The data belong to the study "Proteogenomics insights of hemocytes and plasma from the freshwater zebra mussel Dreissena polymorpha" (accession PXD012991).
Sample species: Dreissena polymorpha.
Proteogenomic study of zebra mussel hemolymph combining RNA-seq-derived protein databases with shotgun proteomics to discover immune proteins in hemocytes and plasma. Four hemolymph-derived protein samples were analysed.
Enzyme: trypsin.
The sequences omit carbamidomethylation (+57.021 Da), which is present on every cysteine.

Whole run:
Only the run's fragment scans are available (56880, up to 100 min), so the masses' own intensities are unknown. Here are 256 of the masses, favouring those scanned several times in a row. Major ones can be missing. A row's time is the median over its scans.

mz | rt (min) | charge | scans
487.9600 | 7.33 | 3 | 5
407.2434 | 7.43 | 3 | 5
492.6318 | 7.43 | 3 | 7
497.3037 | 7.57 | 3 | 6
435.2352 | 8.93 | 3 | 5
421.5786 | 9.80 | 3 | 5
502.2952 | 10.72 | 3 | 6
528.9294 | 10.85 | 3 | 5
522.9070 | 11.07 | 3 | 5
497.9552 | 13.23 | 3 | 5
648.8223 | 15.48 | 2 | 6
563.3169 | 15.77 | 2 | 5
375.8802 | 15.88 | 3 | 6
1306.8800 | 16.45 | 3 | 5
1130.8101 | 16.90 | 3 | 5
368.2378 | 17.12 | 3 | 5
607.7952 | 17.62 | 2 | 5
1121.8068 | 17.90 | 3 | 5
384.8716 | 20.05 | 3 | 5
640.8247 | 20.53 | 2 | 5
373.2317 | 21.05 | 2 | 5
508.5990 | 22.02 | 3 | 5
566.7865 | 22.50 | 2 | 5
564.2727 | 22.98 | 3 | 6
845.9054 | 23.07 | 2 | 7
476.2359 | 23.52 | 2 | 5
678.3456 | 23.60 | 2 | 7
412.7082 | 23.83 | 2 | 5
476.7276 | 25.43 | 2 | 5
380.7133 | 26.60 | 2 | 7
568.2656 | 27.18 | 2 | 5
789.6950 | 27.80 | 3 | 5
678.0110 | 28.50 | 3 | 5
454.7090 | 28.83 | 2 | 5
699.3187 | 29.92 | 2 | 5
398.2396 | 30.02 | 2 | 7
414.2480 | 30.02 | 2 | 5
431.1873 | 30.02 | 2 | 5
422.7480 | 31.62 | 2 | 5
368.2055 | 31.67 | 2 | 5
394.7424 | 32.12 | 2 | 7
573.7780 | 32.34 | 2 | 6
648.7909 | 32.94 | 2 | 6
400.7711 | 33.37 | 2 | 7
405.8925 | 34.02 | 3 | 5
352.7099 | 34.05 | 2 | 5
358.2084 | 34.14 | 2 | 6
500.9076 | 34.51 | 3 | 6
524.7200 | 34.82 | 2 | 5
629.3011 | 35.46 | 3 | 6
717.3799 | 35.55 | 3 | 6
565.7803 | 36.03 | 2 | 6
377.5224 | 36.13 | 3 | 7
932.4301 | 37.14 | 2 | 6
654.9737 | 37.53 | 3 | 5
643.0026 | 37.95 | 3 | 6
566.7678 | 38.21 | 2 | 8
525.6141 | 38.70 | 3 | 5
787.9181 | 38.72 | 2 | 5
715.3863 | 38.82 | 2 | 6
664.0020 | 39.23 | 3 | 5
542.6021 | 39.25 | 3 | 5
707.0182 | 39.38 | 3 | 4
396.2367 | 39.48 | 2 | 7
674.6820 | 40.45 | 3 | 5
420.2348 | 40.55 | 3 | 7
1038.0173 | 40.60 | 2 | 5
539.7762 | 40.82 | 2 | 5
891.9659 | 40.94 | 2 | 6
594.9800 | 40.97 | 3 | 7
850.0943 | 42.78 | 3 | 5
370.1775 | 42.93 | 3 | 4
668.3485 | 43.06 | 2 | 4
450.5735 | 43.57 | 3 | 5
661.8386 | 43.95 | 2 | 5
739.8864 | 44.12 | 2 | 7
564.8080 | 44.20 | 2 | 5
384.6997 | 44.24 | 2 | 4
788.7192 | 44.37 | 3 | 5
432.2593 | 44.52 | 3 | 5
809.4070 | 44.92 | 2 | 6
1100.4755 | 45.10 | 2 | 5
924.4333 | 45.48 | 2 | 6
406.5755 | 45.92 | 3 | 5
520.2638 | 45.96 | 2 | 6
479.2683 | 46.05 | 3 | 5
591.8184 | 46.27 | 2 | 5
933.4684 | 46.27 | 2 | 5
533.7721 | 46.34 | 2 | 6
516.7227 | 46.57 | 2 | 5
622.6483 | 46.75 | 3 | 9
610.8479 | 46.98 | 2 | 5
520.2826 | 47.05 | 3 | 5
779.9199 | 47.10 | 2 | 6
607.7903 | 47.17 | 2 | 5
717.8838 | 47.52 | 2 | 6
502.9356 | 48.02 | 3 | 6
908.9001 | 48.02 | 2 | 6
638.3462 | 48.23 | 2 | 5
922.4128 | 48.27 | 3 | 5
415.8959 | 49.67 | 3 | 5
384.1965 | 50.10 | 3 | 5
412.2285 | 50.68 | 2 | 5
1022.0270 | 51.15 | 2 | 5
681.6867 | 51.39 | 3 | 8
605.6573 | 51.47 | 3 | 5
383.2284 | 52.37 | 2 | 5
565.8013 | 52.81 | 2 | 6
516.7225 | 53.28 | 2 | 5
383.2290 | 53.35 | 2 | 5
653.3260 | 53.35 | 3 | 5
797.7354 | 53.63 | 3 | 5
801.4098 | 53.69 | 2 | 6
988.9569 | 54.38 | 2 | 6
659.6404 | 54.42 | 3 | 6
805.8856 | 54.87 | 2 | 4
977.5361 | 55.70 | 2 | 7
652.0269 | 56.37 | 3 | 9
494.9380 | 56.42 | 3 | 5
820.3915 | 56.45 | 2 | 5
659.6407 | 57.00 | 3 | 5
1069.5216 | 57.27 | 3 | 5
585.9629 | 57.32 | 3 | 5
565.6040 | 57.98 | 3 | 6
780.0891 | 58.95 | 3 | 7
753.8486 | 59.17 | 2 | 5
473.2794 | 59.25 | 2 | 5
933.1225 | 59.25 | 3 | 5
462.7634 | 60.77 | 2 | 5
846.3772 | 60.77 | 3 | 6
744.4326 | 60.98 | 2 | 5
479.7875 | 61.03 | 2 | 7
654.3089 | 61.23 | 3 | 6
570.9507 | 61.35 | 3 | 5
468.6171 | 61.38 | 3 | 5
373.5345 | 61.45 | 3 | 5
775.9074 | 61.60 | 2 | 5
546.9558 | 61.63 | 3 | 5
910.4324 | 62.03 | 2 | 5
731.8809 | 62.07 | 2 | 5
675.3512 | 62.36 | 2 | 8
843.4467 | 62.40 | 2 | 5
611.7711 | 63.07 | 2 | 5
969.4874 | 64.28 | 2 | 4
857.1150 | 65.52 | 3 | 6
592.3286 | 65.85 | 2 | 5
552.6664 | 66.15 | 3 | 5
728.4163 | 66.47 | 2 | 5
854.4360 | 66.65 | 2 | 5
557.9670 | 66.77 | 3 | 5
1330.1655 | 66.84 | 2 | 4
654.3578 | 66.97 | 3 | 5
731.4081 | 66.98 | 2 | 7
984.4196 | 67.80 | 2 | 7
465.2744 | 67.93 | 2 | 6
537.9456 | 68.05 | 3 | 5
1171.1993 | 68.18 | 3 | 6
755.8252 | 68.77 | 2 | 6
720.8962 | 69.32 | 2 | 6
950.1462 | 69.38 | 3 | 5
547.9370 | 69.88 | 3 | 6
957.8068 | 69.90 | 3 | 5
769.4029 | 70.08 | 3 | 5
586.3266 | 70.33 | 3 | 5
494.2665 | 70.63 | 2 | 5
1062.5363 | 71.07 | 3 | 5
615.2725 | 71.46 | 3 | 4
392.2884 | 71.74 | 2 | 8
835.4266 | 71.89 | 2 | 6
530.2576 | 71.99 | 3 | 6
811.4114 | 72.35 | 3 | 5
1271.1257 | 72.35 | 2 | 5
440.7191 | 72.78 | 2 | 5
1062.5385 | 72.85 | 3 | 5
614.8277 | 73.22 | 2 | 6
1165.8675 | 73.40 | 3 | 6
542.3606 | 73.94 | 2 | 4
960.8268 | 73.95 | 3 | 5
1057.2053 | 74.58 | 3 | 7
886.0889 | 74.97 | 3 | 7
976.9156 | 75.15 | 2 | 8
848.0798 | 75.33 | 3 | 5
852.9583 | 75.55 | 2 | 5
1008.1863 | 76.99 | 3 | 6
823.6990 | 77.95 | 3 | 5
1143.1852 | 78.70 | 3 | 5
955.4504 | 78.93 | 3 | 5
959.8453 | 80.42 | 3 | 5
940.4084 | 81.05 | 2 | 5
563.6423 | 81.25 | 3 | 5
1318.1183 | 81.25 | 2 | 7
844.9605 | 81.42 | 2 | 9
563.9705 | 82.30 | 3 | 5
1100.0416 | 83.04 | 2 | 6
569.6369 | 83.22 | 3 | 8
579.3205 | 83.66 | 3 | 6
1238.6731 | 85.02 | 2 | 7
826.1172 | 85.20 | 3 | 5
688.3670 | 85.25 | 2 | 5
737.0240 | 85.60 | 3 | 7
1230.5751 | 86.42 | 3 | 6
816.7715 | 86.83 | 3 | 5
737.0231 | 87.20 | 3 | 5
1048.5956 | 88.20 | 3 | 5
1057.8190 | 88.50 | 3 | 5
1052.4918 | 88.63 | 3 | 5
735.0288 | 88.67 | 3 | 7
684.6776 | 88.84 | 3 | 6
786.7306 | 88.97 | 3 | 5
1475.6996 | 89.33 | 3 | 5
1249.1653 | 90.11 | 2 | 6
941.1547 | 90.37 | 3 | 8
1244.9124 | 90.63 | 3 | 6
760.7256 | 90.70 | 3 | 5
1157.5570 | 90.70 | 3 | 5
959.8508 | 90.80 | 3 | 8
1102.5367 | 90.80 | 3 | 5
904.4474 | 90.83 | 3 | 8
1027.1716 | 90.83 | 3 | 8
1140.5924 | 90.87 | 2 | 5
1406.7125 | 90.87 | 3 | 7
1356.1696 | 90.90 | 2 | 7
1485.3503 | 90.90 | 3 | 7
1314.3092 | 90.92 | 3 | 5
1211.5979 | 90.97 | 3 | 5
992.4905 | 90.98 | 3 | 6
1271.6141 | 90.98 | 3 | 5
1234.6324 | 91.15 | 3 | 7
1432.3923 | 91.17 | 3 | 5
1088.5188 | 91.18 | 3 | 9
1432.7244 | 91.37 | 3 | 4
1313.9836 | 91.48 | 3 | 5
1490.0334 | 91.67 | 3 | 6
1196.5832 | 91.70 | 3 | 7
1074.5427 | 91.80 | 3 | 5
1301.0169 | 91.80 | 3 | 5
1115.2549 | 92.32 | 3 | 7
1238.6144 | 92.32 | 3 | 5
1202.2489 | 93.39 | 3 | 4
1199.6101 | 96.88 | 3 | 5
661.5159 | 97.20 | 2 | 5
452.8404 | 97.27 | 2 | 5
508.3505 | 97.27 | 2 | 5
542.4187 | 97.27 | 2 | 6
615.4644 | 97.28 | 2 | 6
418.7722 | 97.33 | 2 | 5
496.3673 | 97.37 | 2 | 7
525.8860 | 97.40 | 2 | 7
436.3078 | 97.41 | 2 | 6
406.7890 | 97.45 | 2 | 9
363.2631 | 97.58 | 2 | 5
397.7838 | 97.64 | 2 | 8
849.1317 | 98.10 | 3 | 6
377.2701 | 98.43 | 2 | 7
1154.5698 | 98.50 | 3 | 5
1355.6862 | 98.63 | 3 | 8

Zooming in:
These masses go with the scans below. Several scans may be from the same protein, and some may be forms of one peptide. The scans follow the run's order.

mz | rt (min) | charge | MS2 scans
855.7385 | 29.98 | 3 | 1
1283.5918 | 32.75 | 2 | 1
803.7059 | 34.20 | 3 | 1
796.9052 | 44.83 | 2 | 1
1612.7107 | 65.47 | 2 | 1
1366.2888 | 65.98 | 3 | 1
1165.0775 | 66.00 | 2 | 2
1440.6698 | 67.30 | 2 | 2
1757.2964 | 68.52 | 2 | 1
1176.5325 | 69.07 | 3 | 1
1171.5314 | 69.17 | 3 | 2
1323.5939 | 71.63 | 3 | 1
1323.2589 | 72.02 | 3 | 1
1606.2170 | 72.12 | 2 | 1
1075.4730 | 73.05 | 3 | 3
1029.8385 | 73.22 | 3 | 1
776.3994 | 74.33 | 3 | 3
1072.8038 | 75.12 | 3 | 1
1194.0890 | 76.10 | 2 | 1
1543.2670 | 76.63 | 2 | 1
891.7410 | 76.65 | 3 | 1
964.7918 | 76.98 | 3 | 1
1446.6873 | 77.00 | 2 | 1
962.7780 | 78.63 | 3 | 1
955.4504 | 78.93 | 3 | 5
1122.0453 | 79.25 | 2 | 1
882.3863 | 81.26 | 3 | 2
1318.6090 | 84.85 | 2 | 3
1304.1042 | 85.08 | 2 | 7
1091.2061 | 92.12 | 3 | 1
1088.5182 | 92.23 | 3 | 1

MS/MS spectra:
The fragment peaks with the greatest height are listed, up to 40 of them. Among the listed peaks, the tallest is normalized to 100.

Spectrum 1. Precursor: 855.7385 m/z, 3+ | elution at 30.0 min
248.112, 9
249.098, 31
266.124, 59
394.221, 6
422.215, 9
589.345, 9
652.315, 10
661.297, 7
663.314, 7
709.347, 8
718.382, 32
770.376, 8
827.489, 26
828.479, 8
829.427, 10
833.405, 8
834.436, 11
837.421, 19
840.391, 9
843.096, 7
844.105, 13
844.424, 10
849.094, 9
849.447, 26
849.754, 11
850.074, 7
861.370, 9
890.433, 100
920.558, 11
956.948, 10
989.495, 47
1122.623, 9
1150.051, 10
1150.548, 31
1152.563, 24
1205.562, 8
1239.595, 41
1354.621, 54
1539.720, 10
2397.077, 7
Peaks accounted for: 248.112 is b2-H2O, 249.098 is b2-NH3, 266.124 is b2, 394.221 is a4, 422.215 is b4, 589.345 is y5, 652.315 is b6, 709.347 is b7, 718.382 is y6, 833.405 is y7, 840.391 is b8, 850.074 is p-NH3(3+), 890.433 is y8, 989.495 is y9, 1150.548 is y21(2+), 1152.563 is y10, 1205.562 is y22-H2O(2+)
Best hit: HQGVMVGMGLKDCYVGDEAQSKR [high, 99%]
Source protein: a variant or close relative of Actin (DPMN_090958, A0A9D4QYS5)

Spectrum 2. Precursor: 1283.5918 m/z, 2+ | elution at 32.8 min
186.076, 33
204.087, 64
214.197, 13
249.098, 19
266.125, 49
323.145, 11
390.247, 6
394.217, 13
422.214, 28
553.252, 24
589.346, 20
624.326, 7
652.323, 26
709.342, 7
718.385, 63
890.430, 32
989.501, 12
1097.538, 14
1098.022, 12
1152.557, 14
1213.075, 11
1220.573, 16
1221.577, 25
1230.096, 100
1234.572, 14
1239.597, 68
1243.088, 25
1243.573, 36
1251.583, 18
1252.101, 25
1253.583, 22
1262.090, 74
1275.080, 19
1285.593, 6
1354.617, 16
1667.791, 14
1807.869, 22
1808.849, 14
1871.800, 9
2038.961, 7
Peaks accounted for: 249.098 is b2-NH3, 266.125 is b2, 323.145 is b3, 390.247 is y3, 394.217 is a4, 422.214 is b4, 553.252 is b5, 589.346 is y5, 624.326 is a6, 652.323 is b6, 709.342 is b7, 718.385 is y6, 890.430 is y8, 989.501 is y9, 1152.557 is y10
Best hit: HQGVMVGMGLKDCYVGDEAQSKR with an M+1 precursor [fairly high, 90%]
Source protein: a variant or close relative of Actin (DPMN_090958, A0A9D4QYS5)

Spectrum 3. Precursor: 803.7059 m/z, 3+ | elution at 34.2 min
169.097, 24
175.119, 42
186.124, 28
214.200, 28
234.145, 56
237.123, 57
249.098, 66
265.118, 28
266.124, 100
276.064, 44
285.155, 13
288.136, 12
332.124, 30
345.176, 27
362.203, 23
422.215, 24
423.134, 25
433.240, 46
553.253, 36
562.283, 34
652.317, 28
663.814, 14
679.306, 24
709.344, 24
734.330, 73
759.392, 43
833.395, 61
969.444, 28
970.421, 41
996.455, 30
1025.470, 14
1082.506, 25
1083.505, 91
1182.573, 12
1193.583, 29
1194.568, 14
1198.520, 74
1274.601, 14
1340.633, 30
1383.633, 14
Compared with scan 1, this peptide measures about 156.10 Da lighter. Shared peaks include that scan's b2, b4, b6 and b7. Moved by the same mass: scan 1's y5 to 433.240 (y4 here), y6 to 562.283 (y5 here), y8 to 734.330 (y7 here), y9 to 833.395 (y8 here), y10 to 996.455 (y9 here).
Peaks accounted for: 234.145 is y2, 249.098 is b2-NH3, 266.124 is b2, 276.064 is int DC, 285.155 is int QGV, 288.136 is int GVM, 345.176 is y3-NH3, 362.203 is y3, 422.215 is b4, 433.240 is y4, 553.253 is b5, 562.283 is y5, 652.317 is b6, 709.344 is b7, 734.330 is y7, 833.395 is y8, 996.455 is y9
Best hit: HQGVMVGMGLKDCYVGDEAQSK [high, 99%]
Source protein: a variant or close relative of Actin (DPMN_090958, A0A9D4QYS5)

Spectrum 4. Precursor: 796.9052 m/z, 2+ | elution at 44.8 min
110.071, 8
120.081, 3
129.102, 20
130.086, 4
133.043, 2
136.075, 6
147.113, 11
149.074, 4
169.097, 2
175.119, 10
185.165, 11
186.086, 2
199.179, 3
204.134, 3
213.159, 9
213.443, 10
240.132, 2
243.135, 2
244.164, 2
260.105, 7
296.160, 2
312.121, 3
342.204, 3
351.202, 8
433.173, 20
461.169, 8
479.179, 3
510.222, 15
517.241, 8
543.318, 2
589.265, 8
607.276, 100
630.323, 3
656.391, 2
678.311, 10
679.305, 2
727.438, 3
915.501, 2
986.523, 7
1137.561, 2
Peaks accounted for: 129.102 is y1-H2O, 130.086 is y1-NH3, 147.113 is y1, 169.097 is int AP, 243.135 is int EI, 260.105 is b2, 461.169 is int PST[Formyl]M[Oxidation], 510.222 is y4, 517.241 is b4, 589.265 is y5-H2O, 607.276 is y5, 630.323 is b5, 678.311 is y6, 915.501 is b8, 986.523 is b9
Best hit: MQKEITALAPST[Formyl]M[Oxidation]K [low, 50%] or MQKEITALAPS[Formyl]TM[Oxidation]K [low, 40%]
Localization is not certain.
Source protein: a variant or close relative of Actin (DPMN_090958, A0A9D4QYS5)

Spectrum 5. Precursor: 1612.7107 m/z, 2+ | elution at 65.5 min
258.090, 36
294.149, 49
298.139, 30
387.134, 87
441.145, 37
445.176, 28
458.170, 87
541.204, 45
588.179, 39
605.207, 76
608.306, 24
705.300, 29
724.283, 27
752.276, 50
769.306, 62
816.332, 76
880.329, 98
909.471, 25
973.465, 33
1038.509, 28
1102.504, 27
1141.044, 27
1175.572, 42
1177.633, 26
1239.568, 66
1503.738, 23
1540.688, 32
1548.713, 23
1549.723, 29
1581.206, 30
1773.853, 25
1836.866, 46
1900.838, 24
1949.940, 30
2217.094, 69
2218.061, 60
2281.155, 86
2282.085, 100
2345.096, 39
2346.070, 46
Peaks accounted for: 258.090 is b2, 294.149 is y2, 387.134 is b3, 445.176 is int PESM, 605.207 is b5, 608.306 is y5, 724.283 is a6, 752.276 is b6, 880.329 is b7, 909.471 is y8-CH4SO, 973.465 is y8, 1038.509 is y9-CH4SO, 1102.504 is y9, 1175.572 is y10-CH4SO, 1239.568 is y10, 1503.738 is y14-CH4SO, 1549.723 is y14-H2O, 1900.838 is y17, 2345.096 is y21
Best hit: CPESMFQPSFLGM[Oxidation]ESAGIHETTYNSIM[Oxidation]K [fairly high, 90%]
Source protein: a variant or close relative of Actin (DPMN_090958, A0A9D4QYS5)

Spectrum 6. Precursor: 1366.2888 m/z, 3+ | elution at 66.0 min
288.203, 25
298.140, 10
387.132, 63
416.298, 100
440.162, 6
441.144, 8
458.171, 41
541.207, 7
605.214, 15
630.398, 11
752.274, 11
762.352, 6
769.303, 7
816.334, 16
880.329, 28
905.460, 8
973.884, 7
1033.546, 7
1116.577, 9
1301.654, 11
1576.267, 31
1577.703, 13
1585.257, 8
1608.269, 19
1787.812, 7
Peaks accounted for: 387.132 is b3, 416.298 is y3, 605.214 is b5, 630.398 is y5, 752.274 is b6, 880.329 is b7, 905.460 is y7, 1033.546 is y8, 1576.267 is y28-CH4SO(2+), 1608.269 is y28(2+)
Best hit: CPESMFQPSFLGM[Oxidation]ESAGIHETTYNSIMKCDVDIRK with an M+2 precursor [low, 40%] or CPESMFQPSFLGMESAGIHETTYNSIM[Oxidation]KCDVDIRK with an M+2 precursor [very low, 20%]
Localization is not certain.
Source protein: a variant or close relative of Actin (DPMN_090958, A0A9D4QYS5), if the peptide is right

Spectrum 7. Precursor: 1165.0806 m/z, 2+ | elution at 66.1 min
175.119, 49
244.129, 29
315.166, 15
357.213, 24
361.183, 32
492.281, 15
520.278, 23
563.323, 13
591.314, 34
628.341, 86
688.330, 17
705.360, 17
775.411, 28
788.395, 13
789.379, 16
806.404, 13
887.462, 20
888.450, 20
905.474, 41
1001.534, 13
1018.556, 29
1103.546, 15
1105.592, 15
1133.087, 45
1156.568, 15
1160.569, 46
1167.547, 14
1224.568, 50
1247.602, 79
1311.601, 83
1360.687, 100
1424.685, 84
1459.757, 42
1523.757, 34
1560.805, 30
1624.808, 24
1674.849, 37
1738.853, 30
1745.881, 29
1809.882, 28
Peaks accounted for: 175.119 is y1, 244.129 is b2, 315.166 is int NTV, 357.213 is b3, 361.183 is y3, 492.281 is a4, 520.278 is b4, 563.323 is a5, 591.314 is b5, 628.341 is y6, 688.330 is b6-NH3, 705.360 is b6, 775.411 is y7, 788.395 is b7-H2O, 789.379 is b7-NH3, 806.404 is b7, 887.462 is b8-H2O, 888.450 is b8-NH3, 905.474 is b8, 1001.534 is b9-NH3, 1018.556 is b9, 1103.546 is y11-CH4SO, 1105.592 is b10, 1133.087 is p-CH4SO(2+), 1156.568 is p-NH3(2+), 1160.569 is y12-CH4SO, 1167.547 is y11, 1224.568 is y12, 1247.602 is y13-CH4SO, 1311.601 is y13, 1360.687 is y14-CH4SO, 1424.685 is y14, 1459.757 is y15-CH4SO, 1523.757 is y15, 1560.805 is y16-CH4SO, 1624.808 is y16, 1674.849 is y17-CH4SO, 1738.853 is y17, 1745.881 is y18-CH4SO, 1809.882 is y18
Best hit: KDLYANTVLSGGSTM[Oxidation]FPGIADR [high, 99%]
Source protein: a variant or close relative of Actin (DPMN_090958, A0A9D4QYS5)

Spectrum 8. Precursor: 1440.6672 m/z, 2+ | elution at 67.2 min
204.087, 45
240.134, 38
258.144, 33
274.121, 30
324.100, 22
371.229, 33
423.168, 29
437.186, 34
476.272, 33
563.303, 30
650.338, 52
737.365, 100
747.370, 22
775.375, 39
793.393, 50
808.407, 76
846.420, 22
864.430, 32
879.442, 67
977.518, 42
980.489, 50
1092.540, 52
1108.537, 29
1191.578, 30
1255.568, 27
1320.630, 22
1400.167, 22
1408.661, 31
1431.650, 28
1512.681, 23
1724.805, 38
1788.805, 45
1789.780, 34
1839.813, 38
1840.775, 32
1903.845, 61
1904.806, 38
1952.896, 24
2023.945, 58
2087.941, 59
Peaks accounted for: 240.134 is b2-H2O, 258.144 is b2, 274.121 is int LC, 324.100 is int CY, 371.229 is b3, 423.168 is int CYV, 437.186 is int LCY, 476.272 is y4, 563.303 is y5, 650.338 is y6, 737.365 is y7, 775.375 is b6-H2O, 793.393 is b6, 808.407 is y8, 846.420 is b7-H2O, 864.430 is b7, 879.442 is y9, 977.518 is b8, 980.489 is y10, 1092.540 is b9, 1108.537 is y11, 1191.578 is y12-CH4SO, 1255.568 is y12, 1320.630 is y13-CH4SO, 1408.661 is p-CH4SO(2+), 1431.650 is p-H2O(2+), 1512.681 is y14, 1724.805 is y16-CH4SO, 1788.805 is y16, 1839.813 is y17-CH4SO, 1903.845 is y17, 1952.896 is y18-CH4SO, 2023.945 is y19-CH4SO, 2087.941 is y19
Best hit: EKLCYVALDFEQEM[Oxidation]QTAASSSSLEK [high, 99%]
Source protein: a variant or close relative of Actin (DPMN_090958, A0A9D4QYS5)

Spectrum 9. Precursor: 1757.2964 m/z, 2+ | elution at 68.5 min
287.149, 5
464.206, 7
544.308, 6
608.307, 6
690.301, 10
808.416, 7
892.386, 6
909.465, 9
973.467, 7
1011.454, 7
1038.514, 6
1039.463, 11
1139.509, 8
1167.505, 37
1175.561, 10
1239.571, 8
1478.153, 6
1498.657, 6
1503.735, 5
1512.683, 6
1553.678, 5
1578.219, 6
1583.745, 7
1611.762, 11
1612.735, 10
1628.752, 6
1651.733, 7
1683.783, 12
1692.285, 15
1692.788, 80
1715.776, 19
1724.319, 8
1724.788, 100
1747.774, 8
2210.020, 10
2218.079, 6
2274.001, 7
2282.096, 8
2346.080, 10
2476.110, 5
Peaks accounted for: 287.149 is b2-NH3, 464.206 is b3, 544.308 is y5-CH4SO, 608.307 is y5, 690.301 is b5, 808.416 is y7-CH4SO, 909.465 is y8-CH4SO, 973.467 is y8, 1038.514 is y9-CH4SO, 1239.571 is y10, 1503.735 is y14-CH4SO, 1747.774 is p-NH3(2+)
Best hit: FRCPESMFQPSFLGMESAGIHETTYNSIM[Oxidation]K with an M+2 precursor [very low, 35%] or FRCPESMFQ[Deamidated]PSFLGMESAGIHETTYNSIM[Oxidation]K with an M+1 precursor [very low, 25%]
A deamidated peptide is hard to tell from a heavier isotope of the unmodified one.
Source protein: a variant or close relative of Actin (DPMN_090958, A0A9D4QYS5), if the peptide is right

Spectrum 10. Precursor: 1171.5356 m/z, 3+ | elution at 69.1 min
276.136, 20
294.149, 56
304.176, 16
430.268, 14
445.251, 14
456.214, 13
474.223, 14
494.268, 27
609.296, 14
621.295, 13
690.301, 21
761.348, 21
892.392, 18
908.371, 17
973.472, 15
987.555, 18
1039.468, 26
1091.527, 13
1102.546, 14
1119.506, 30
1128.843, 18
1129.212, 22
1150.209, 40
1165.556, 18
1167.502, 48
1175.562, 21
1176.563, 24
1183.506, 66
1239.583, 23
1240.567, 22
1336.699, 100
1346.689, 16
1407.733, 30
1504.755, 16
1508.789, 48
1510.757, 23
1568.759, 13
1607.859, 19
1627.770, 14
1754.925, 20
Peaks accounted for: 276.136 is y2-H2O, 294.149 is y2, 304.176 is b2, 430.268 is y4-CH4SO, 494.268 is y4, 690.301 is b5, 908.371 is b7, 973.472 is y8, 1183.506 is b9, 1239.583 is y10, 1627.770 is b13
Best hit: FRCPESMFQPSFLGMESAGIHETTYNSIM[Oxidation]K with an M+1 precursor [medium, 75%] or FRCPESMFQPSFLGMESAGIHETTYN[Deamidated]SIM[Oxidation]K [very low, 15%]
A deamidated peptide is hard to tell from a heavier isotope of the unmodified one.
Source protein: a variant or close relative of Actin (DPMN_090958, A0A9D4QYS5)

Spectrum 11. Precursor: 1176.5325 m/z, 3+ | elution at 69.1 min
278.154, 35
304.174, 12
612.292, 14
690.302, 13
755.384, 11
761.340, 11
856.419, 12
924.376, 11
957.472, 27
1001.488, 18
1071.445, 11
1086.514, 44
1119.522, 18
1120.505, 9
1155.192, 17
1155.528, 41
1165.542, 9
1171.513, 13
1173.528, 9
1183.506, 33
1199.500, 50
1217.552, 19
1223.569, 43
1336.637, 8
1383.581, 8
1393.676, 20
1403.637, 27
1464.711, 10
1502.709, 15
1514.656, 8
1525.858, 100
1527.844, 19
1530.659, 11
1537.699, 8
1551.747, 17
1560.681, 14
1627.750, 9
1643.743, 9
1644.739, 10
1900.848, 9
Peaks accounted for: 278.154 is y2, 304.174 is b2, 612.292 is y10(2+), 690.302 is b5, 755.384 is y6, 856.419 is y7, 924.376 is b7, 957.472 is y8, 1071.445 is b8, 1086.514 is y9, 1155.192 is p-CH4SO(3+), 1155.528 is p-CH4SO(3+) M+1, 1199.500 is b9, 1223.569 is y10, 1336.637 is y11, 1383.581 is b11, 1393.676 is y12, 1464.711 is y13, 1530.659 is b12, 1551.747 is y14, 1560.681 is b27-NH3(2+), 1643.743 is b13, 1644.739 is b13 M+1
Best hit: FRCPESM[Oxidation]FQPSFLGM[Oxidation]ESAGIHETTYNSIMK [high, 99%]
Source protein: a variant or close relative of Actin (DPMN_090958, A0A9D4QYS5)

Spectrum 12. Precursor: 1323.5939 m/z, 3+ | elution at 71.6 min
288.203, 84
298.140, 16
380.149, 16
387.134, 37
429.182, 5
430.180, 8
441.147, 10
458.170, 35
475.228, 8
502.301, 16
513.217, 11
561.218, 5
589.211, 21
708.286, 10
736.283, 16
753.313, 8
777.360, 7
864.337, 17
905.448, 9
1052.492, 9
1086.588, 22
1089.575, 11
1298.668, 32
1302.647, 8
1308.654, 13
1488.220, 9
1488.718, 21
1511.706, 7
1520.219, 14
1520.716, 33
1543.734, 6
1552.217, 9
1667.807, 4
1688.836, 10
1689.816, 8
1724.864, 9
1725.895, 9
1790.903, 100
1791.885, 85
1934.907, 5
Peaks accounted for: 288.203 is y2, 387.134 is b3, 502.301 is y4, 777.360 is y6, 905.448 is y7, 1052.492 is y8, 1302.647 is y11-CH4SO, 1511.706 is y12-H2O, 1667.807 is y14-CH4SO
Best hit: CPESMFQPSFLGMESAGIHETTYNSIM[Oxidation]KCDVDIR with an M+2 precursor [low, 45%] or CPESM[Oxidation]FQPSFLGMESAGIHETTYNSIMKCDVDIR with an M+2 precursor [very low, 5%] or CPESMFQPSFLGM[Oxidation]ESAGIHETTYNSIMKCDVDIR with an M+2 precursor [very low, 5%]
Localization is not certain.
Source protein: a variant or close relative of Actin (DPMN_090958, A0A9D4QYS5), if the peptide is right

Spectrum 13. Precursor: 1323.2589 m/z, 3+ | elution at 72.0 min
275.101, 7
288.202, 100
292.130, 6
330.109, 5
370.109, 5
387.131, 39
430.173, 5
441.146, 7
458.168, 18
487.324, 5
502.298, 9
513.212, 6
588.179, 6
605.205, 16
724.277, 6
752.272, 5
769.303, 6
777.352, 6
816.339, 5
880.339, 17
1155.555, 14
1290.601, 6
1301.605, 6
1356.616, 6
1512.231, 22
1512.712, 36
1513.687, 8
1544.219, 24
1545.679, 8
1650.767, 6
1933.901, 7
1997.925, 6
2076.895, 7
Peaks accounted for: 288.202 is y2, 387.131 is b3, 502.298 is y4, 605.205 is b5, 724.277 is a6, 752.272 is b6, 777.352 is y6, 880.339 is b7, 1155.555 is y20(2+), 1513.687 is y12, 1544.219 is y27(2+)
Best hit: CPESMFQPSFLGM[Oxidation]ESAGIHETTYNSIMKCDVDIR with an M+1 precursor [medium, 75%] or CPESMFQPSFLGMESAGIHETTYNSIM[Oxidation]KCDVDIR with an M+1 precursor [very low, 10%]
Localization is not certain.
Source protein: a variant or close relative of Actin (DPMN_090958, A0A9D4QYS5)

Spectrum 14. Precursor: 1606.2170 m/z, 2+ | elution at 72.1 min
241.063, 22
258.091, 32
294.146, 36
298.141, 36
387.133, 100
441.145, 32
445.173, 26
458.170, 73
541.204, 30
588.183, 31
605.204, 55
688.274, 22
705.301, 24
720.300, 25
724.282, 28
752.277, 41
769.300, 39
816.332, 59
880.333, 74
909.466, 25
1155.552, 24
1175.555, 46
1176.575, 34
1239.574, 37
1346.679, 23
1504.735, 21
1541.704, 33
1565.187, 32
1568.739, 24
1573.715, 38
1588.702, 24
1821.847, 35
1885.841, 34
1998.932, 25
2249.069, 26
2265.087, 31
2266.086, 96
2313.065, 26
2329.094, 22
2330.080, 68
Peaks accounted for: 258.091 is b2, 294.146 is y2, 387.133 is b3, 445.173 is int PESM, 605.204 is b5, 720.300 is int PESMFQ, 724.282 is a6, 752.277 is b6, 880.333 is b7, 909.466 is y8-CH4SO, 1239.574 is y10, 2265.087 is y21-CH4SO, 2266.086 is y21-CH4SO M+1, 2329.094 is y21, 2330.080 is y21 M+1
Best hit: CPESMFQPSFLGMESAGIHETTYNSIM[Oxidation]K with an M+3 precursor [medium, 80%] or CPESMFQPSFLGMESAGIHETTYN[Deamidated]SIM[Oxidation]K with an M+2 precursor [very low, 5%]
A deamidated peptide is hard to tell from a heavier isotope of the unmodified one.
Source protein: a variant or close relative of Actin (DPMN_090958, A0A9D4QYS5)

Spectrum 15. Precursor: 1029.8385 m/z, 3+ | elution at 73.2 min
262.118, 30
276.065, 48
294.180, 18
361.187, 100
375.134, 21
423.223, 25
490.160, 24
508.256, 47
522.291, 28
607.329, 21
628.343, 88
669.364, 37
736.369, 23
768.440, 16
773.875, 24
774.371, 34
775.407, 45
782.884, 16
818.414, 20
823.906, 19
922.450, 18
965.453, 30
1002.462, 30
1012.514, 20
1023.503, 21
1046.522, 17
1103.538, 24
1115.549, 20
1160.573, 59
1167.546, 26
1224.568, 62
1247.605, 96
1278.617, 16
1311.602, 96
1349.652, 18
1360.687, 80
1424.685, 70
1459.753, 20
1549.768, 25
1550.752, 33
Compared with scan 7, the neutral mass is about 758.35 Da heavier. Recurring here: scan 7's y3, y6, y7, y11, y12, y13 and y14. Shifted by that mass: that scan's b2 to 1002.462 (b8 here), b3 to 1115.549 (b9 here), b4 to 1278.617 (b10 here), b5 to 1349.652 (b11 here).
Peaks accounted for: 276.065 is b2, 361.187 is y3, 375.134 is b3, 490.160 is b4, 628.343 is y6, 773.875 is b13-H2O(2+), 774.371 is b13-H2O(2+) M+1, 775.407 is y7, 922.450 is y8, 1002.462 is b8, 1023.503 is y9, 1046.522 is y10-CH4SO, 1115.549 is b9, 1160.573 is y12-CH4SO, 1167.546 is y11, 1224.568 is y12, 1247.605 is y13-CH4SO, 1278.617 is b10, 1311.602 is y13, 1349.652 is b11, 1360.687 is y14-CH4SO, 1424.685 is y14, 1459.753 is y15-CH4SO
Best hit: CDVDIRKDLYANTVLSGGSTM[Oxidation]FPGIADR [high, 99%]
Source protein: a variant or close relative of Actin (DPMN_090958, A0A9D4QYS5)

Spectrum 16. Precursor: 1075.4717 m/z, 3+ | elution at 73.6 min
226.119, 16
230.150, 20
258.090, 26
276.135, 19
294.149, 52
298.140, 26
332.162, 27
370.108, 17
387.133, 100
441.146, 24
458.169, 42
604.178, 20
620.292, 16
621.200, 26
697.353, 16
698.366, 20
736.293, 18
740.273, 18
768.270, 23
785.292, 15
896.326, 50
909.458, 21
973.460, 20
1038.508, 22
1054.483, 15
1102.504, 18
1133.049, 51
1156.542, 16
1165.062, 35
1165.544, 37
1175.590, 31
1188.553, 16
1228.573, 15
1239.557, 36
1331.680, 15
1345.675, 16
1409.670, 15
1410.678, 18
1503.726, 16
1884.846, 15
Same neutral mass as scan 5, at another charge, but 8 min later. A modification may sit on another residue here, which would move the fragments between the two sites. The peaks in common include scan 5's b2, b3, y2, y8, y9 and y10.
Peaks accounted for: 226.119 is int QP, 230.150 is y2-CH4SO, 258.090 is b2, 276.135 is y2-H2O, 294.149 is y2, 332.162 is int PSF, 387.133 is b3, 620.292 is y10(2+), 621.200 is b5, 736.293 is int PESM[Oxidation]FQ, 740.273 is a6, 768.270 is b6, 896.326 is b7, 973.460 is y8, 1038.508 is y9-CH4SO, 1102.504 is y9, 1133.049 is y21-CH4SO(2+), 1156.542 is y21-NH3(2+), 1165.062 is y21(2+), 1239.557 is y10, 1345.675 is y12-CH4SO, 1409.670 is y12, 1410.678 is y12 M+1, 1884.846 is y17
Best hit: CPESM[Oxidation]FQPSFLGMESAGIHETTYNSIM[Oxidation]K [fairly high, 90%]
Source protein: a variant or close relative of Actin (DPMN_090958, A0A9D4QYS5)

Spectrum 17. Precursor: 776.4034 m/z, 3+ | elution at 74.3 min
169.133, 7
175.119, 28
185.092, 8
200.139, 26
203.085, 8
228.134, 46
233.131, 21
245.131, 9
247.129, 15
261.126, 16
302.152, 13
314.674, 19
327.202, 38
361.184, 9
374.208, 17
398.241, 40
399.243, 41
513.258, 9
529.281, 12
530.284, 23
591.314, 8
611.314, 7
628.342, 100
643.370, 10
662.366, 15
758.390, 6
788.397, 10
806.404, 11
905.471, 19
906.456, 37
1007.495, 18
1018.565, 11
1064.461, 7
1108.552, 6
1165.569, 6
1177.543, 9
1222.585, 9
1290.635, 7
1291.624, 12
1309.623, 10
Peaks accounted for: 175.119 is y1, 302.152 is int FPG, 314.674 is y6(2+), 327.202 is int NIV, 361.184 is y3, 398.241 is int ANIV, 591.314 is b5, 611.314 is y6-NH3, 628.342 is y6, 758.390 is y7-NH3, 906.456 is y8, 1007.495 is y9
Best hit: KDLYANIVISGGSTMFPGIADR with an M+2 precursor [fairly high, 85%]
Source protein: a variant or close relative of Actin (DPMN_090958, A0A9D4QYS5)

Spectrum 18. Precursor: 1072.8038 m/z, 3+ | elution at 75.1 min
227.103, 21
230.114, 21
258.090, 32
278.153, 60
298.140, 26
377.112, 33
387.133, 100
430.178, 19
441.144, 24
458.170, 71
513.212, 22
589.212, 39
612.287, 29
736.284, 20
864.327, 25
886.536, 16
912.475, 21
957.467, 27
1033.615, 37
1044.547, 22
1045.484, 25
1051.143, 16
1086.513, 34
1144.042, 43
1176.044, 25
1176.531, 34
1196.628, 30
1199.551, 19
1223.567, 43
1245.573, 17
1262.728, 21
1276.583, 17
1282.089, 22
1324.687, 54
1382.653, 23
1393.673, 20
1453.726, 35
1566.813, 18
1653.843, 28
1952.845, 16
Peaks accounted for: 258.090 is b2, 278.153 is y2, 298.140 is int PEA, 387.133 is b3, 430.178 is a4, 458.170 is b4, 589.212 is b5, 736.284 is b6, 864.327 is b7, 1051.143 is p-CH4SO(3+), 1176.531 is y21(2+), 1952.845 is b18-NH3
Best hit: CPEAMFQPSFLGM[Oxidation]ESAGIHETTYHSIMK with an M+1 precursor [medium, 75%] or CPEAMFQ[Deamidated]PSFLGM[Oxidation]ESAGIHETTYHSIMK [very low, 5%]
A deamidated peptide is hard to tell from a heavier isotope of the unmodified one.
Source protein: a variant or close relative of Actin (DPMN_090958, A0A9D4QYS5), if the peptide is right

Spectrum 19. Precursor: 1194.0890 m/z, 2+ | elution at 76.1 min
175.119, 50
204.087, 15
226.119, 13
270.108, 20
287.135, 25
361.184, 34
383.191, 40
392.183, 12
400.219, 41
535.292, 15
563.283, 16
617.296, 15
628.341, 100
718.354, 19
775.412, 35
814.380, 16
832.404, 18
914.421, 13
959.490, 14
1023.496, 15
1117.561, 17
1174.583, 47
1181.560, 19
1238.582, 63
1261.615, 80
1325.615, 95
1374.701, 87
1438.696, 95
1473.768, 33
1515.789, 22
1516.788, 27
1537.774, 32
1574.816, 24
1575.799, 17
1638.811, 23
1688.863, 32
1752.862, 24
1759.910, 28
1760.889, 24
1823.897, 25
Peaks accounted for: 175.119 is y1, 226.119 is b2-H2O, 361.184 is y3, 617.296 is b11(2+), 628.341 is y6, 775.412 is y7
Best hit: KDLWSNVVM[Oxidation]SGGSTMFPGIADR with an M+3 precursor [low, 40%] or KDLWSNVVMSGGSTM[Oxidation]FPGIADR with an M+3 precursor [very low, 20%]
Localization is not certain.
Source protein: a variant or close relative of Actin (DPMN_090958, A0A9D4QYS5), if the peptide is right

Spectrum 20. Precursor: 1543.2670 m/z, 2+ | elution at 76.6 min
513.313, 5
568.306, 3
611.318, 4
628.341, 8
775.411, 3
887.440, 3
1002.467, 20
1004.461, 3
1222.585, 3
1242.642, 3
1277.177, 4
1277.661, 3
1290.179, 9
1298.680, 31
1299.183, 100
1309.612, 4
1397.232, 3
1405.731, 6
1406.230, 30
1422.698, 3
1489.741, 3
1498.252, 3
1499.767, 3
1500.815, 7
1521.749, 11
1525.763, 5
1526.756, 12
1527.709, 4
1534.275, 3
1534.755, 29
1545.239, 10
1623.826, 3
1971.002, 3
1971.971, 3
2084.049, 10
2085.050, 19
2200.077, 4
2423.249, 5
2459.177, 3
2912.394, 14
Peaks accounted for: 513.313 is int DIRK, 611.318 is y6-NH3, 628.341 is y6, 775.411 is y7, 887.440 is b7, 1002.467 is b8, 1222.585 is y12, 1290.179 is y24-NH3(2+), 1298.680 is y24(2+), 1309.612 is y13, 1405.731 is y26(2+), 1422.698 is y14, 1534.755 is p-NH3(2+), 2084.049 is y20, 2085.050 is y20 M+1
Best hit: CDVDIRKDLYANTVLSGGTTMFPGIADR [fairly high, 90%]
Source protein: a variant or close relative of Actin (DPMN_090958, A0A9D4QYS5)

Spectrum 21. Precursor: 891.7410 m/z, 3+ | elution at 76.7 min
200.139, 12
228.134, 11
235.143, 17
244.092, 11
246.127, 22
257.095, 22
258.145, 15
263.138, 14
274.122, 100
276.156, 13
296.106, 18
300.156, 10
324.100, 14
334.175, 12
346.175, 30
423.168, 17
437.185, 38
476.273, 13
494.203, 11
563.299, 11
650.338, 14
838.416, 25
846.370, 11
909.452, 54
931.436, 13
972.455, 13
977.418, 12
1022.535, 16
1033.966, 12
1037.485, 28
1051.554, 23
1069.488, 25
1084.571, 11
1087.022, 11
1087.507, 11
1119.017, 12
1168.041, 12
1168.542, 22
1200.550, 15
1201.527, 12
Peaks accounted for: 235.143 is int YV-CO, 246.127 is a2, 258.145 is y2-H2O, 263.138 is int YV, 274.122 is b2, 276.156 is y2, 296.106 is int CY-CO, 300.156 is int ALD, 324.100 is int CY, 334.175 is int YVA, 423.168 is int CYV, 437.185 is b3, 476.273 is y4, 494.203 is int CYVA, 563.299 is y5, 650.338 is y6, 838.416 is y8, 846.370 is y15(2+), 909.452 is y9, 977.418 is y17(2+), 1022.535 is y10, 1033.966 is y18(2+), 1037.485 is y19-CH4SO(2+), 1069.488 is y19(2+), 1087.022 is y20-CH4SO(2+), 1119.017 is y20(2+), 1168.542 is y21-CH4SO(2+), 1200.550 is y21(2+)
Best hit: LCYVALDFDQEM[Oxidation]QIASTSSSLEK with a sodium ion in place of a proton (+21.982 Da); the site is not settled [fairly high, 90%]
Source protein: a variant or close relative of Actin (DPMN_090958, A0A9D4QYS5)

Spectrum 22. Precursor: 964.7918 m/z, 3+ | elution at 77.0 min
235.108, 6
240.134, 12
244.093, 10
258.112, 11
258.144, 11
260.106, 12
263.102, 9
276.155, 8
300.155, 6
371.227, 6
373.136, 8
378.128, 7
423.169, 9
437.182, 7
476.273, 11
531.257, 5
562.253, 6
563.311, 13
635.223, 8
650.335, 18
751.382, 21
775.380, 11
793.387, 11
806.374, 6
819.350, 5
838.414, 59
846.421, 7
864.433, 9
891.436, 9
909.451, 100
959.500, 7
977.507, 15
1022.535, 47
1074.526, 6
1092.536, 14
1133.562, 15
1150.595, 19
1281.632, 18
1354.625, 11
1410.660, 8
Relative to scan 21, the neutral mass is about 219.15 Da heavier. Recurring here: scan 21's y2, y4, y5, y6, y8, y9 and y10.
Peaks accounted for: 235.108 is int DF-CO, 240.134 is b2-H2O, 244.093 is int DQ, 258.144 is b2, 260.106 is int MQ, 263.102 is int DF, 276.155 is y2, 300.155 is int ALD, 371.227 is b3, 373.136 is int DQE, 378.128 is int DFD, 423.169 is int CYV, 437.182 is int LCY, 476.273 is y4, 531.257 is b4, 563.311 is y5, 650.335 is y6, 751.382 is y7, 775.380 is b6-H2O, 793.387 is b6, 806.374 is b13(2+), 838.414 is y8, 846.421 is b7-H2O, 864.433 is b7, 891.436 is y9-H2O, 909.451 is y9, 959.500 is b8-H2O, 977.507 is b8, 1022.535 is y10, 1074.526 is b9-H2O, 1092.536 is b9, 1133.562 is y11-NH3, 1150.595 is y11, 1281.632 is y12, 1354.625 is b11, 1410.660 is y13
Best hit: EKLCYVALDFDQEMQIASTSSSLEK [high, 99%]
Source protein: a variant or close relative of Actin (DPMN_090958, A0A9D4QYS5)

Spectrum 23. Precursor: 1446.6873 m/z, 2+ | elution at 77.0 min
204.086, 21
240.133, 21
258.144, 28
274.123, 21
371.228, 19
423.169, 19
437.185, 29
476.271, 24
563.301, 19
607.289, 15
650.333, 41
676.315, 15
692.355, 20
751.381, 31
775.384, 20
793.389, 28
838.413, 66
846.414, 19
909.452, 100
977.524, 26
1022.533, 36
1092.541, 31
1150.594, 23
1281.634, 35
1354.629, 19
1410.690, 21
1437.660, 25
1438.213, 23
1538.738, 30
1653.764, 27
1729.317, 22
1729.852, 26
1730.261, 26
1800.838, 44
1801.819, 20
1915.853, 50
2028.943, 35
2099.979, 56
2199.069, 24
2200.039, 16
Same neutral mass as scan 22, in a different charge state and at about the same time. The peaks in common include scan 22's y6, y7, y8, y9, y10, y11, y12 and y13.
Peaks accounted for: 240.133 is b2-H2O, 258.144 is b2, 274.123 is int LC, 371.228 is b3, 423.169 is int CYV, 437.185 is int LCY, 476.271 is y4, 563.301 is y5, 650.333 is y6, 676.315 is b5-H2O, 751.381 is y7, 775.384 is b6-H2O, 793.389 is b6, 838.413 is y8, 846.414 is b7-H2O, 909.452 is y9, 977.524 is b8, 1022.533 is y10, 1092.541 is b9, 1150.594 is y11, 1281.634 is y12, 1354.629 is b11, 1410.690 is y13, 1437.660 is p-H2O(2+), 1538.738 is y14, 1653.764 is y15, 1800.838 is y16, 1915.853 is y17, 2028.943 is y18, 2099.979 is y19, 2199.069 is y20
Best hit: EKLCYVALDFDQEMQIASTSSSLEK [high, 99%]
Source protein: a variant or close relative of Actin (DPMN_090958, A0A9D4QYS5)

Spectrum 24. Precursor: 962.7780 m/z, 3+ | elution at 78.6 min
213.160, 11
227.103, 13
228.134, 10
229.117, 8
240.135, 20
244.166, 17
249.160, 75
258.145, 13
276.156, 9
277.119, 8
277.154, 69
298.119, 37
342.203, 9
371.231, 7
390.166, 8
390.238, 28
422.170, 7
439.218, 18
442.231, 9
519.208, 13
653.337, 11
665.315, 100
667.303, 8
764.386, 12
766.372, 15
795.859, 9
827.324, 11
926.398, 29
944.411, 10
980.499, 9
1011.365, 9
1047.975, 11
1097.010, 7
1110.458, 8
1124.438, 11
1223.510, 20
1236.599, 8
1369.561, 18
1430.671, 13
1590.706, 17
Peaks accounted for: 240.135 is b2-H2O, 258.145 is b2, 276.156 is y2, 371.231 is b3, 980.499 is y10, 1097.010 is y20(2+)
Best hit: EKLCYVALDFEQEMQTAASSSSLEK, carrying a sodium ion in place of a proton (+21.982 Da) at an undetermined site [low, 40%]
Source protein: a variant or close relative of Actin (DPMN_090958, A0A9D4QYS5), if the peptide is right

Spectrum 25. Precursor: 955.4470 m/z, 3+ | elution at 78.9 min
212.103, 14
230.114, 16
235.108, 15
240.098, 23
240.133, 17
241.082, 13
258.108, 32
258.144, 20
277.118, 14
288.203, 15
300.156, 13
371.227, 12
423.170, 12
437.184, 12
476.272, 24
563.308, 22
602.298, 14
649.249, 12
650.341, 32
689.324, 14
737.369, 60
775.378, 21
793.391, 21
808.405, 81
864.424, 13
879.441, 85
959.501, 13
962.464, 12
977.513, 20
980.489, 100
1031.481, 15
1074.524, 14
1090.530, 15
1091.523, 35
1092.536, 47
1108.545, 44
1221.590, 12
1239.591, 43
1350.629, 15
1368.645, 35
Compared with scan 8, the neutral mass is about 16.00 Da lighter. Shared peaks include scan 8's y4, y5, y6, y7, y8, y9, y10 and y11.
Peaks accounted for: 212.103 is int QT-H2O, 230.114 is int QT, 240.098 is int EQ-H2O, 240.133 is b2-H2O, 258.108 is int EQ, 258.144 is b2, 277.118 is int FE, 300.156 is int ALD, 371.227 is b3, 423.170 is int CYV, 437.184 is int LCY, 476.272 is y4, 563.308 is y5, 650.341 is y6, 737.369 is y7, 775.378 is b6-H2O, 793.391 is b6, 808.405 is y8, 864.424 is b7, 879.441 is y9, 959.501 is b8-H2O, 962.464 is y10-H2O, 977.513 is b8, 980.489 is y10, 1074.524 is b9-H2O, 1090.530 is y11-H2O, 1091.523 is y11-NH3, 1092.536 is b9, 1108.545 is y11, 1221.590 is b10-H2O, 1239.591 is b10, 1350.629 is b11-H2O, 1368.645 is b11
Best hit: EKLCYVALDFEQEMQTAASSSSLEK [high, 99%]
Source protein: a variant or close relative of Actin (DPMN_090958, A0A9D4QYS5)

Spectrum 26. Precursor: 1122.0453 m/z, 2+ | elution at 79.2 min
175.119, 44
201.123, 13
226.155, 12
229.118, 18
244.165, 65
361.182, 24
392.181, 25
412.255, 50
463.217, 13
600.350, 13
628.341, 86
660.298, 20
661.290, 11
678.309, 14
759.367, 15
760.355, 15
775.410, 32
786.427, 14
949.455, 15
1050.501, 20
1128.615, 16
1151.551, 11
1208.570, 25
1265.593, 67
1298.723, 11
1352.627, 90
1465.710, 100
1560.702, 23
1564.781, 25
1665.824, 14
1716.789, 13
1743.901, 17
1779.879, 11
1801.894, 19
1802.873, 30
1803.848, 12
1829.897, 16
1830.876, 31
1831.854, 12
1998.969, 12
Peaks accounted for: 175.119 is y1, 201.123 is a2, 229.118 is b2, 361.182 is y3, 628.341 is y6, 775.410 is y7, 1151.551 is y11, 1208.570 is y12
Best hit: DLWSNVVMSGGSTMFPGIADR with an M+3 precursor [medium, 75%] or DLWSN[Deamidated]VVMSGGSTMFPGIADR with an M+2 precursor [very low, 5%]
A deamidated peptide is hard to tell from a heavier isotope of the unmodified one.
Source protein: a variant or close relative of Actin (DPMN_090958, A0A9D4QYS5)

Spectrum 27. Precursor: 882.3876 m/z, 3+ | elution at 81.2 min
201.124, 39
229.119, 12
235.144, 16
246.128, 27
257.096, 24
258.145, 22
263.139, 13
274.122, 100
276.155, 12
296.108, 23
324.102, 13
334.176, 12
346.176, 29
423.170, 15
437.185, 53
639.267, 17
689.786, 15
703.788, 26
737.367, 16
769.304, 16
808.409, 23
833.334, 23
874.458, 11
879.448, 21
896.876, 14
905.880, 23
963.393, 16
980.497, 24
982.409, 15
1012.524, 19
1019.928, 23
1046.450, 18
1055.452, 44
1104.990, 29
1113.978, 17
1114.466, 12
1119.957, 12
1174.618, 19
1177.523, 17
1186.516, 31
Peaks accounted for: nothing assigned
Best hit: unassigned

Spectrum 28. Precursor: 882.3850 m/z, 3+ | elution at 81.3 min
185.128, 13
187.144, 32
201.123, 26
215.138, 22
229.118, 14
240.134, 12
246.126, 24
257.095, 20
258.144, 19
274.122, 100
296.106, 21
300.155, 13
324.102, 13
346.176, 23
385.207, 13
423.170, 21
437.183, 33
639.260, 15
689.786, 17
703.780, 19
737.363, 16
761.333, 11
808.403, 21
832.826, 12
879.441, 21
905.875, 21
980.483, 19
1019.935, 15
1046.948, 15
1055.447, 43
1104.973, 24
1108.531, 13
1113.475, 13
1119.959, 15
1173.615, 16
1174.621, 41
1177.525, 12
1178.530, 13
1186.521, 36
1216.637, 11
Peaks accounted for: nothing assigned
Best hit: unknown

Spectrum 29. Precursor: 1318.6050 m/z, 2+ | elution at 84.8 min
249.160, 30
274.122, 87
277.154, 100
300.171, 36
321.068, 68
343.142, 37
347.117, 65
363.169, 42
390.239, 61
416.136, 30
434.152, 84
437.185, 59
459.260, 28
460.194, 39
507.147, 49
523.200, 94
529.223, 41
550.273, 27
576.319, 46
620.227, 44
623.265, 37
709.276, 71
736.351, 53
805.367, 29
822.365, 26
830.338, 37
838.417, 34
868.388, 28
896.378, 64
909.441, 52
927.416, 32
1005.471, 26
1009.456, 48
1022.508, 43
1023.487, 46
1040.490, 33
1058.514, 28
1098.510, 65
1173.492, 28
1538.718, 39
Peaks accounted for: 274.122 is b2, 437.185 is b3, 838.417 is y8, 909.441 is y9
Best hit: LCYVALDFDQ[Deamidated]EMQIASTSSSLEK [very low, 20%] or LCYVALDFDQEMQIASTSSSLEK with an M+1 precursor [very low, 15%] or LCYVALDFDQEMQ[Deamidated]IASTSSSLEK [very low, 15%]
Source protein: a variant or close relative of Actin (DPMN_090958, A0A9D4QYS5), if the peptide is right

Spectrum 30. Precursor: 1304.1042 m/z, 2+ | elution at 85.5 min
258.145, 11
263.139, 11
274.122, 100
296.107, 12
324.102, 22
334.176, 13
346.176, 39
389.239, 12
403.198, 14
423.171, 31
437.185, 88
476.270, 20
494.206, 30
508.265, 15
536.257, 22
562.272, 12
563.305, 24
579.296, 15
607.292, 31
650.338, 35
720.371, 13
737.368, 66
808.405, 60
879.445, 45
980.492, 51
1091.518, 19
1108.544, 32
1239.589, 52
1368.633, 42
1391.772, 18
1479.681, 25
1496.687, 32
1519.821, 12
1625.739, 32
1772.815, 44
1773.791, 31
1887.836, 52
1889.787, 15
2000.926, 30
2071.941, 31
Compared with scan 25, the neutral mass is about 257.13 Da lighter. Recurring here: scan 25's y4, y5, y6, y7, y8, y9, y10 and y11. Shifted by that mass: scan 25's b6 to 536.257 (b4 here), b7 to 607.292 (b5 here), b8 to 720.371 (b6 here).
Peaks accounted for: 258.145 is y2-H2O, 263.139 is int YV, 274.122 is b2, 296.107 is int CY-CO, 324.102 is int CY, 334.176 is int YVA, 389.239 is y3, 423.171 is int CYV, 437.185 is b3, 476.270 is y4, 494.206 is int CYVA, 536.257 is b4, 563.305 is y5, 579.296 is a5, 607.292 is b5, 650.338 is y6, 720.371 is b6, 737.368 is y7, 808.405 is y8, 879.445 is y9, 980.492 is y10, 1091.518 is y11-NH3, 1108.544 is y11, 1239.589 is b10, 1368.633 is b11, 1479.681 is y14-NH3, 1496.687 is y14, 1625.739 is y15, 1772.815 is y16, 1887.836 is y17, 2000.926 is y18, 2071.941 is y19
Best hit: LCYVALDFEQEMQTAASSSSLEK [high, 99%]
Source protein: a variant or close relative of Actin (DPMN_090958, A0A9D4QYS5)

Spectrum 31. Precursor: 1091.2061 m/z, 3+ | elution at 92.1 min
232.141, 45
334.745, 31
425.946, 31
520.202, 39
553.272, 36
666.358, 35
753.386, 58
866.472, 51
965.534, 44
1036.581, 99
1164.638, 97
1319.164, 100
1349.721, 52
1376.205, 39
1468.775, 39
Peaks accounted for: 232.141 is y2, 553.272 is y5, 666.358 is y6, 753.386 is y7, 866.472 is y8, 965.534 is y9, 1036.581 is y10, 1164.638 is y11
Best hit: MTQIM[Oxidation]FETFNSPAM[Oxidation]YVAIQAVLSLYASGR [low, 40%] or M[Oxidation]TQIM[Oxidation]FETFNSPAMYVAIQAVLSLYASGR [very low, 25%] or M[Oxidation]TQIMFETFNSPAM[Oxidation]YVAIQAVLSLYASGR [very low, 20%]
Localization is not certain.
Source protein: a variant or close relative of Actin (DPMN_090958, A0A9D4QYS5)

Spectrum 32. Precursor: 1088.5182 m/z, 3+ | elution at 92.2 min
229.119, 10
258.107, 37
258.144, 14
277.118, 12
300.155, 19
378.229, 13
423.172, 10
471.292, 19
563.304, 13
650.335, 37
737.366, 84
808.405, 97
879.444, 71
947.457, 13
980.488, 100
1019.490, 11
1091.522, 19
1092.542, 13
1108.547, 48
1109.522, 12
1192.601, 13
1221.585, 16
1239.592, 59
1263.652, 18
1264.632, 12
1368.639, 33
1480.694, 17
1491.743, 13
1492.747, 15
Peaks accounted for: 229.119 is b2, 258.107 is int EQ, 258.144 is y2-H2O, 277.118 is int FE, 300.155 is int ALD, 423.172 is int CYV, 563.304 is y5, 650.335 is y6, 737.366 is y7, 808.405 is y8, 879.444 is y9, 980.488 is y10, 1091.522 is y11-NH3, 1108.547 is y11, 1192.601 is b9, 1221.585 is y12-H2O, 1239.592 is y12, 1263.652 is b10, 1368.639 is y13, 1491.743 is b12, 1492.747 is b12 M+1
Best hit: DIKEK[Carbamyl]LCYVALDFEQEMQTAASSSSLEK [very low, 20%] or DIK[Carbamyl]EKLCYVALDFEQEMQTAASSSSLEK [very low, 20%]
Localization is not certain.
Source protein: a variant or close relative of Actin (DPMN_090958, A0A9D4QYS5), if the peptide is right

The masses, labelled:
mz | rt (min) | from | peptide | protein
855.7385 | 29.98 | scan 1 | HQGVMVGMGLKDCYVGDEAQSKR | a variant or close relative of Actin (A0A9D4QYS5)
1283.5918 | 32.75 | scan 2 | HQGVMVGMGLKDCYVGDEAQSKR with an M+1 precursor | a variant or close relative of Actin (A0A9D4QYS5)
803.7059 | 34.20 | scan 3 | HQGVMVGMGLKDCYVGDEAQSK | a variant or close relative of Actin (A0A9D4QYS5)
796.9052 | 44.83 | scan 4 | MQKEITALAPST[Formyl]M[Oxidation]K (site uncertain) | a variant or close relative of Actin (A0A9D4QYS5)
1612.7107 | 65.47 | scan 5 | CPESMFQPSFLGM[Oxidation]ESAGIHETTYNSIM[Oxidation]K | a variant or close relative of Actin (A0A9D4QYS5)
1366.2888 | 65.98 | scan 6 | CPESMFQPSFLGM[Oxidation]ESAGIHETTYNSIMKCDVDIRK with an M+2 precursor (only a guess) | a variant or close relative of Actin (A0A9D4QYS5), if the peptide is right
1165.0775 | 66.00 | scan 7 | KDLYANTVLSGGSTM[Oxidation]FPGIADR | a variant or close relative of Actin (A0A9D4QYS5)
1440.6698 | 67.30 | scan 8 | EKLCYVALDFEQEM[Oxidation]QTAASSSSLEK | a variant or close relative of Actin (A0A9D4QYS5)
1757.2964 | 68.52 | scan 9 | FRCPESMFQPSFLGMESAGIHETTYNSIM[Oxidation]K with an M+2 precursor (only a guess) | a variant or close relative of Actin (A0A9D4QYS5), if the peptide is right
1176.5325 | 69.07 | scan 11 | FRCPESM[Oxidation]FQPSFLGM[Oxidation]ESAGIHETTYNSIMK | a variant or close relative of Actin (A0A9D4QYS5)
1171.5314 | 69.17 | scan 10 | FRCPESMFQPSFLGMESAGIHETTYNSIM[Oxidation]K with an M+1 precursor (uncertain) | a variant or close relative of Actin (A0A9D4QYS5)
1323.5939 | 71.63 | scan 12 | CPESMFQPSFLGMESAGIHETTYNSIM[Oxidation]KCDVDIR with an M+2 precursor (only a guess) | a variant or close relative of Actin (A0A9D4QYS5), if the peptide is right
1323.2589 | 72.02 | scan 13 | CPESMFQPSFLGM[Oxidation]ESAGIHETTYNSIMKCDVDIR with an M+1 precursor (site uncertain) | a variant or close relative of Actin (A0A9D4QYS5)
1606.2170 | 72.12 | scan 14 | CPESMFQPSFLGMESAGIHETTYNSIM[Oxidation]K with an M+3 precursor (uncertain) | a variant or close relative of Actin (A0A9D4QYS5)
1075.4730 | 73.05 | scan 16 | CPESM[Oxidation]FQPSFLGMESAGIHETTYNSIM[Oxidation]K | a variant or close relative of Actin (A0A9D4QYS5)
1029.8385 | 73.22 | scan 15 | CDVDIRKDLYANTVLSGGSTM[Oxidation]FPGIADR | a variant or close relative of Actin (A0A9D4QYS5)
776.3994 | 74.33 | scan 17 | KDLYANIVISGGSTMFPGIADR with an M+2 precursor | a variant or close relative of Actin (A0A9D4QYS5)
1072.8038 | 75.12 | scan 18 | CPEAMFQPSFLGM[Oxidation]ESAGIHETTYHSIMK with an M+1 precursor (uncertain) | a variant or close relative of Actin (A0A9D4QYS5), if the peptide is right
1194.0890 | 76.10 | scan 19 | KDLWSNVVM[Oxidation]SGGSTMFPGIADR with an M+3 precursor (only a guess) | a variant or close relative of Actin (A0A9D4QYS5), if the peptide is right
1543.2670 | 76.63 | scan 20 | CDVDIRKDLYANTVLSGGTTMFPGIADR | a variant or close relative of Actin (A0A9D4QYS5)
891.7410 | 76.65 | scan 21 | LCYVALDFDQEM[Oxidation]QIASTSSSLEK with a sodium ion in place of a proton (+21.982 Da); the site is not settled | a variant or close relative of Actin (A0A9D4QYS5)
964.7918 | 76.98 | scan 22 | EKLCYVALDFDQEMQIASTSSSLEK | a variant or close relative of Actin (A0A9D4QYS5)
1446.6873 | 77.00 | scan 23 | EKLCYVALDFDQEMQIASTSSSLEK | a variant or close relative of Actin (A0A9D4QYS5)
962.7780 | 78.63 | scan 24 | EKLCYVALDFEQEMQTAASSSSLEK with a sodium ion in place of a proton (+21.982 Da); the site is not settled (only a guess) | a variant or close relative of Actin (A0A9D4QYS5), if the peptide is right
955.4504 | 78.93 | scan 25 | EKLCYVALDFEQEMQTAASSSSLEK | a variant or close relative of Actin (A0A9D4QYS5)
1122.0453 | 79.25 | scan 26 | DLWSNVVMSGGSTMFPGIADR with an M+3 precursor (uncertain) | a variant or close relative of Actin (A0A9D4QYS5)
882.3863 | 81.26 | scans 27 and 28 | not assigned | -
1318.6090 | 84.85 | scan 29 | LCYVALDFDQ[Deamidated]EMQIASTSSSLEK (only a guess) | a variant or close relative of Actin (A0A9D4QYS5), if the peptide is right
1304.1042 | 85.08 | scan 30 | LCYVALDFEQEMQTAASSSSLEK | a variant or close relative of Actin (A0A9D4QYS5)
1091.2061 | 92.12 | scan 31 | MTQIM[Oxidation]FETFNSPAM[Oxidation]YVAIQAVLSLYASGR (site uncertain) | a variant or close relative of Actin (A0A9D4QYS5)
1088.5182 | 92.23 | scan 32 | DIKEK[Carbamyl]LCYVALDFEQEMQTAASSSSLEK (only a guess) | a variant or close relative of Actin (A0A9D4QYS5), if the peptide is right

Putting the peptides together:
- Scans 1, 2, 3, 4, 5, 7, 8, 10, 11, 13, 14, 15, 16, 17, 20, 21, 22, 23, 25, 26, 30 and 31: 16 peptides of Actin (DPMN_090958, A0A9D4QYS5) or of its close relatives. Scans 6, 9, 12, 18, 19, 24, 29 and 32 may belong here too.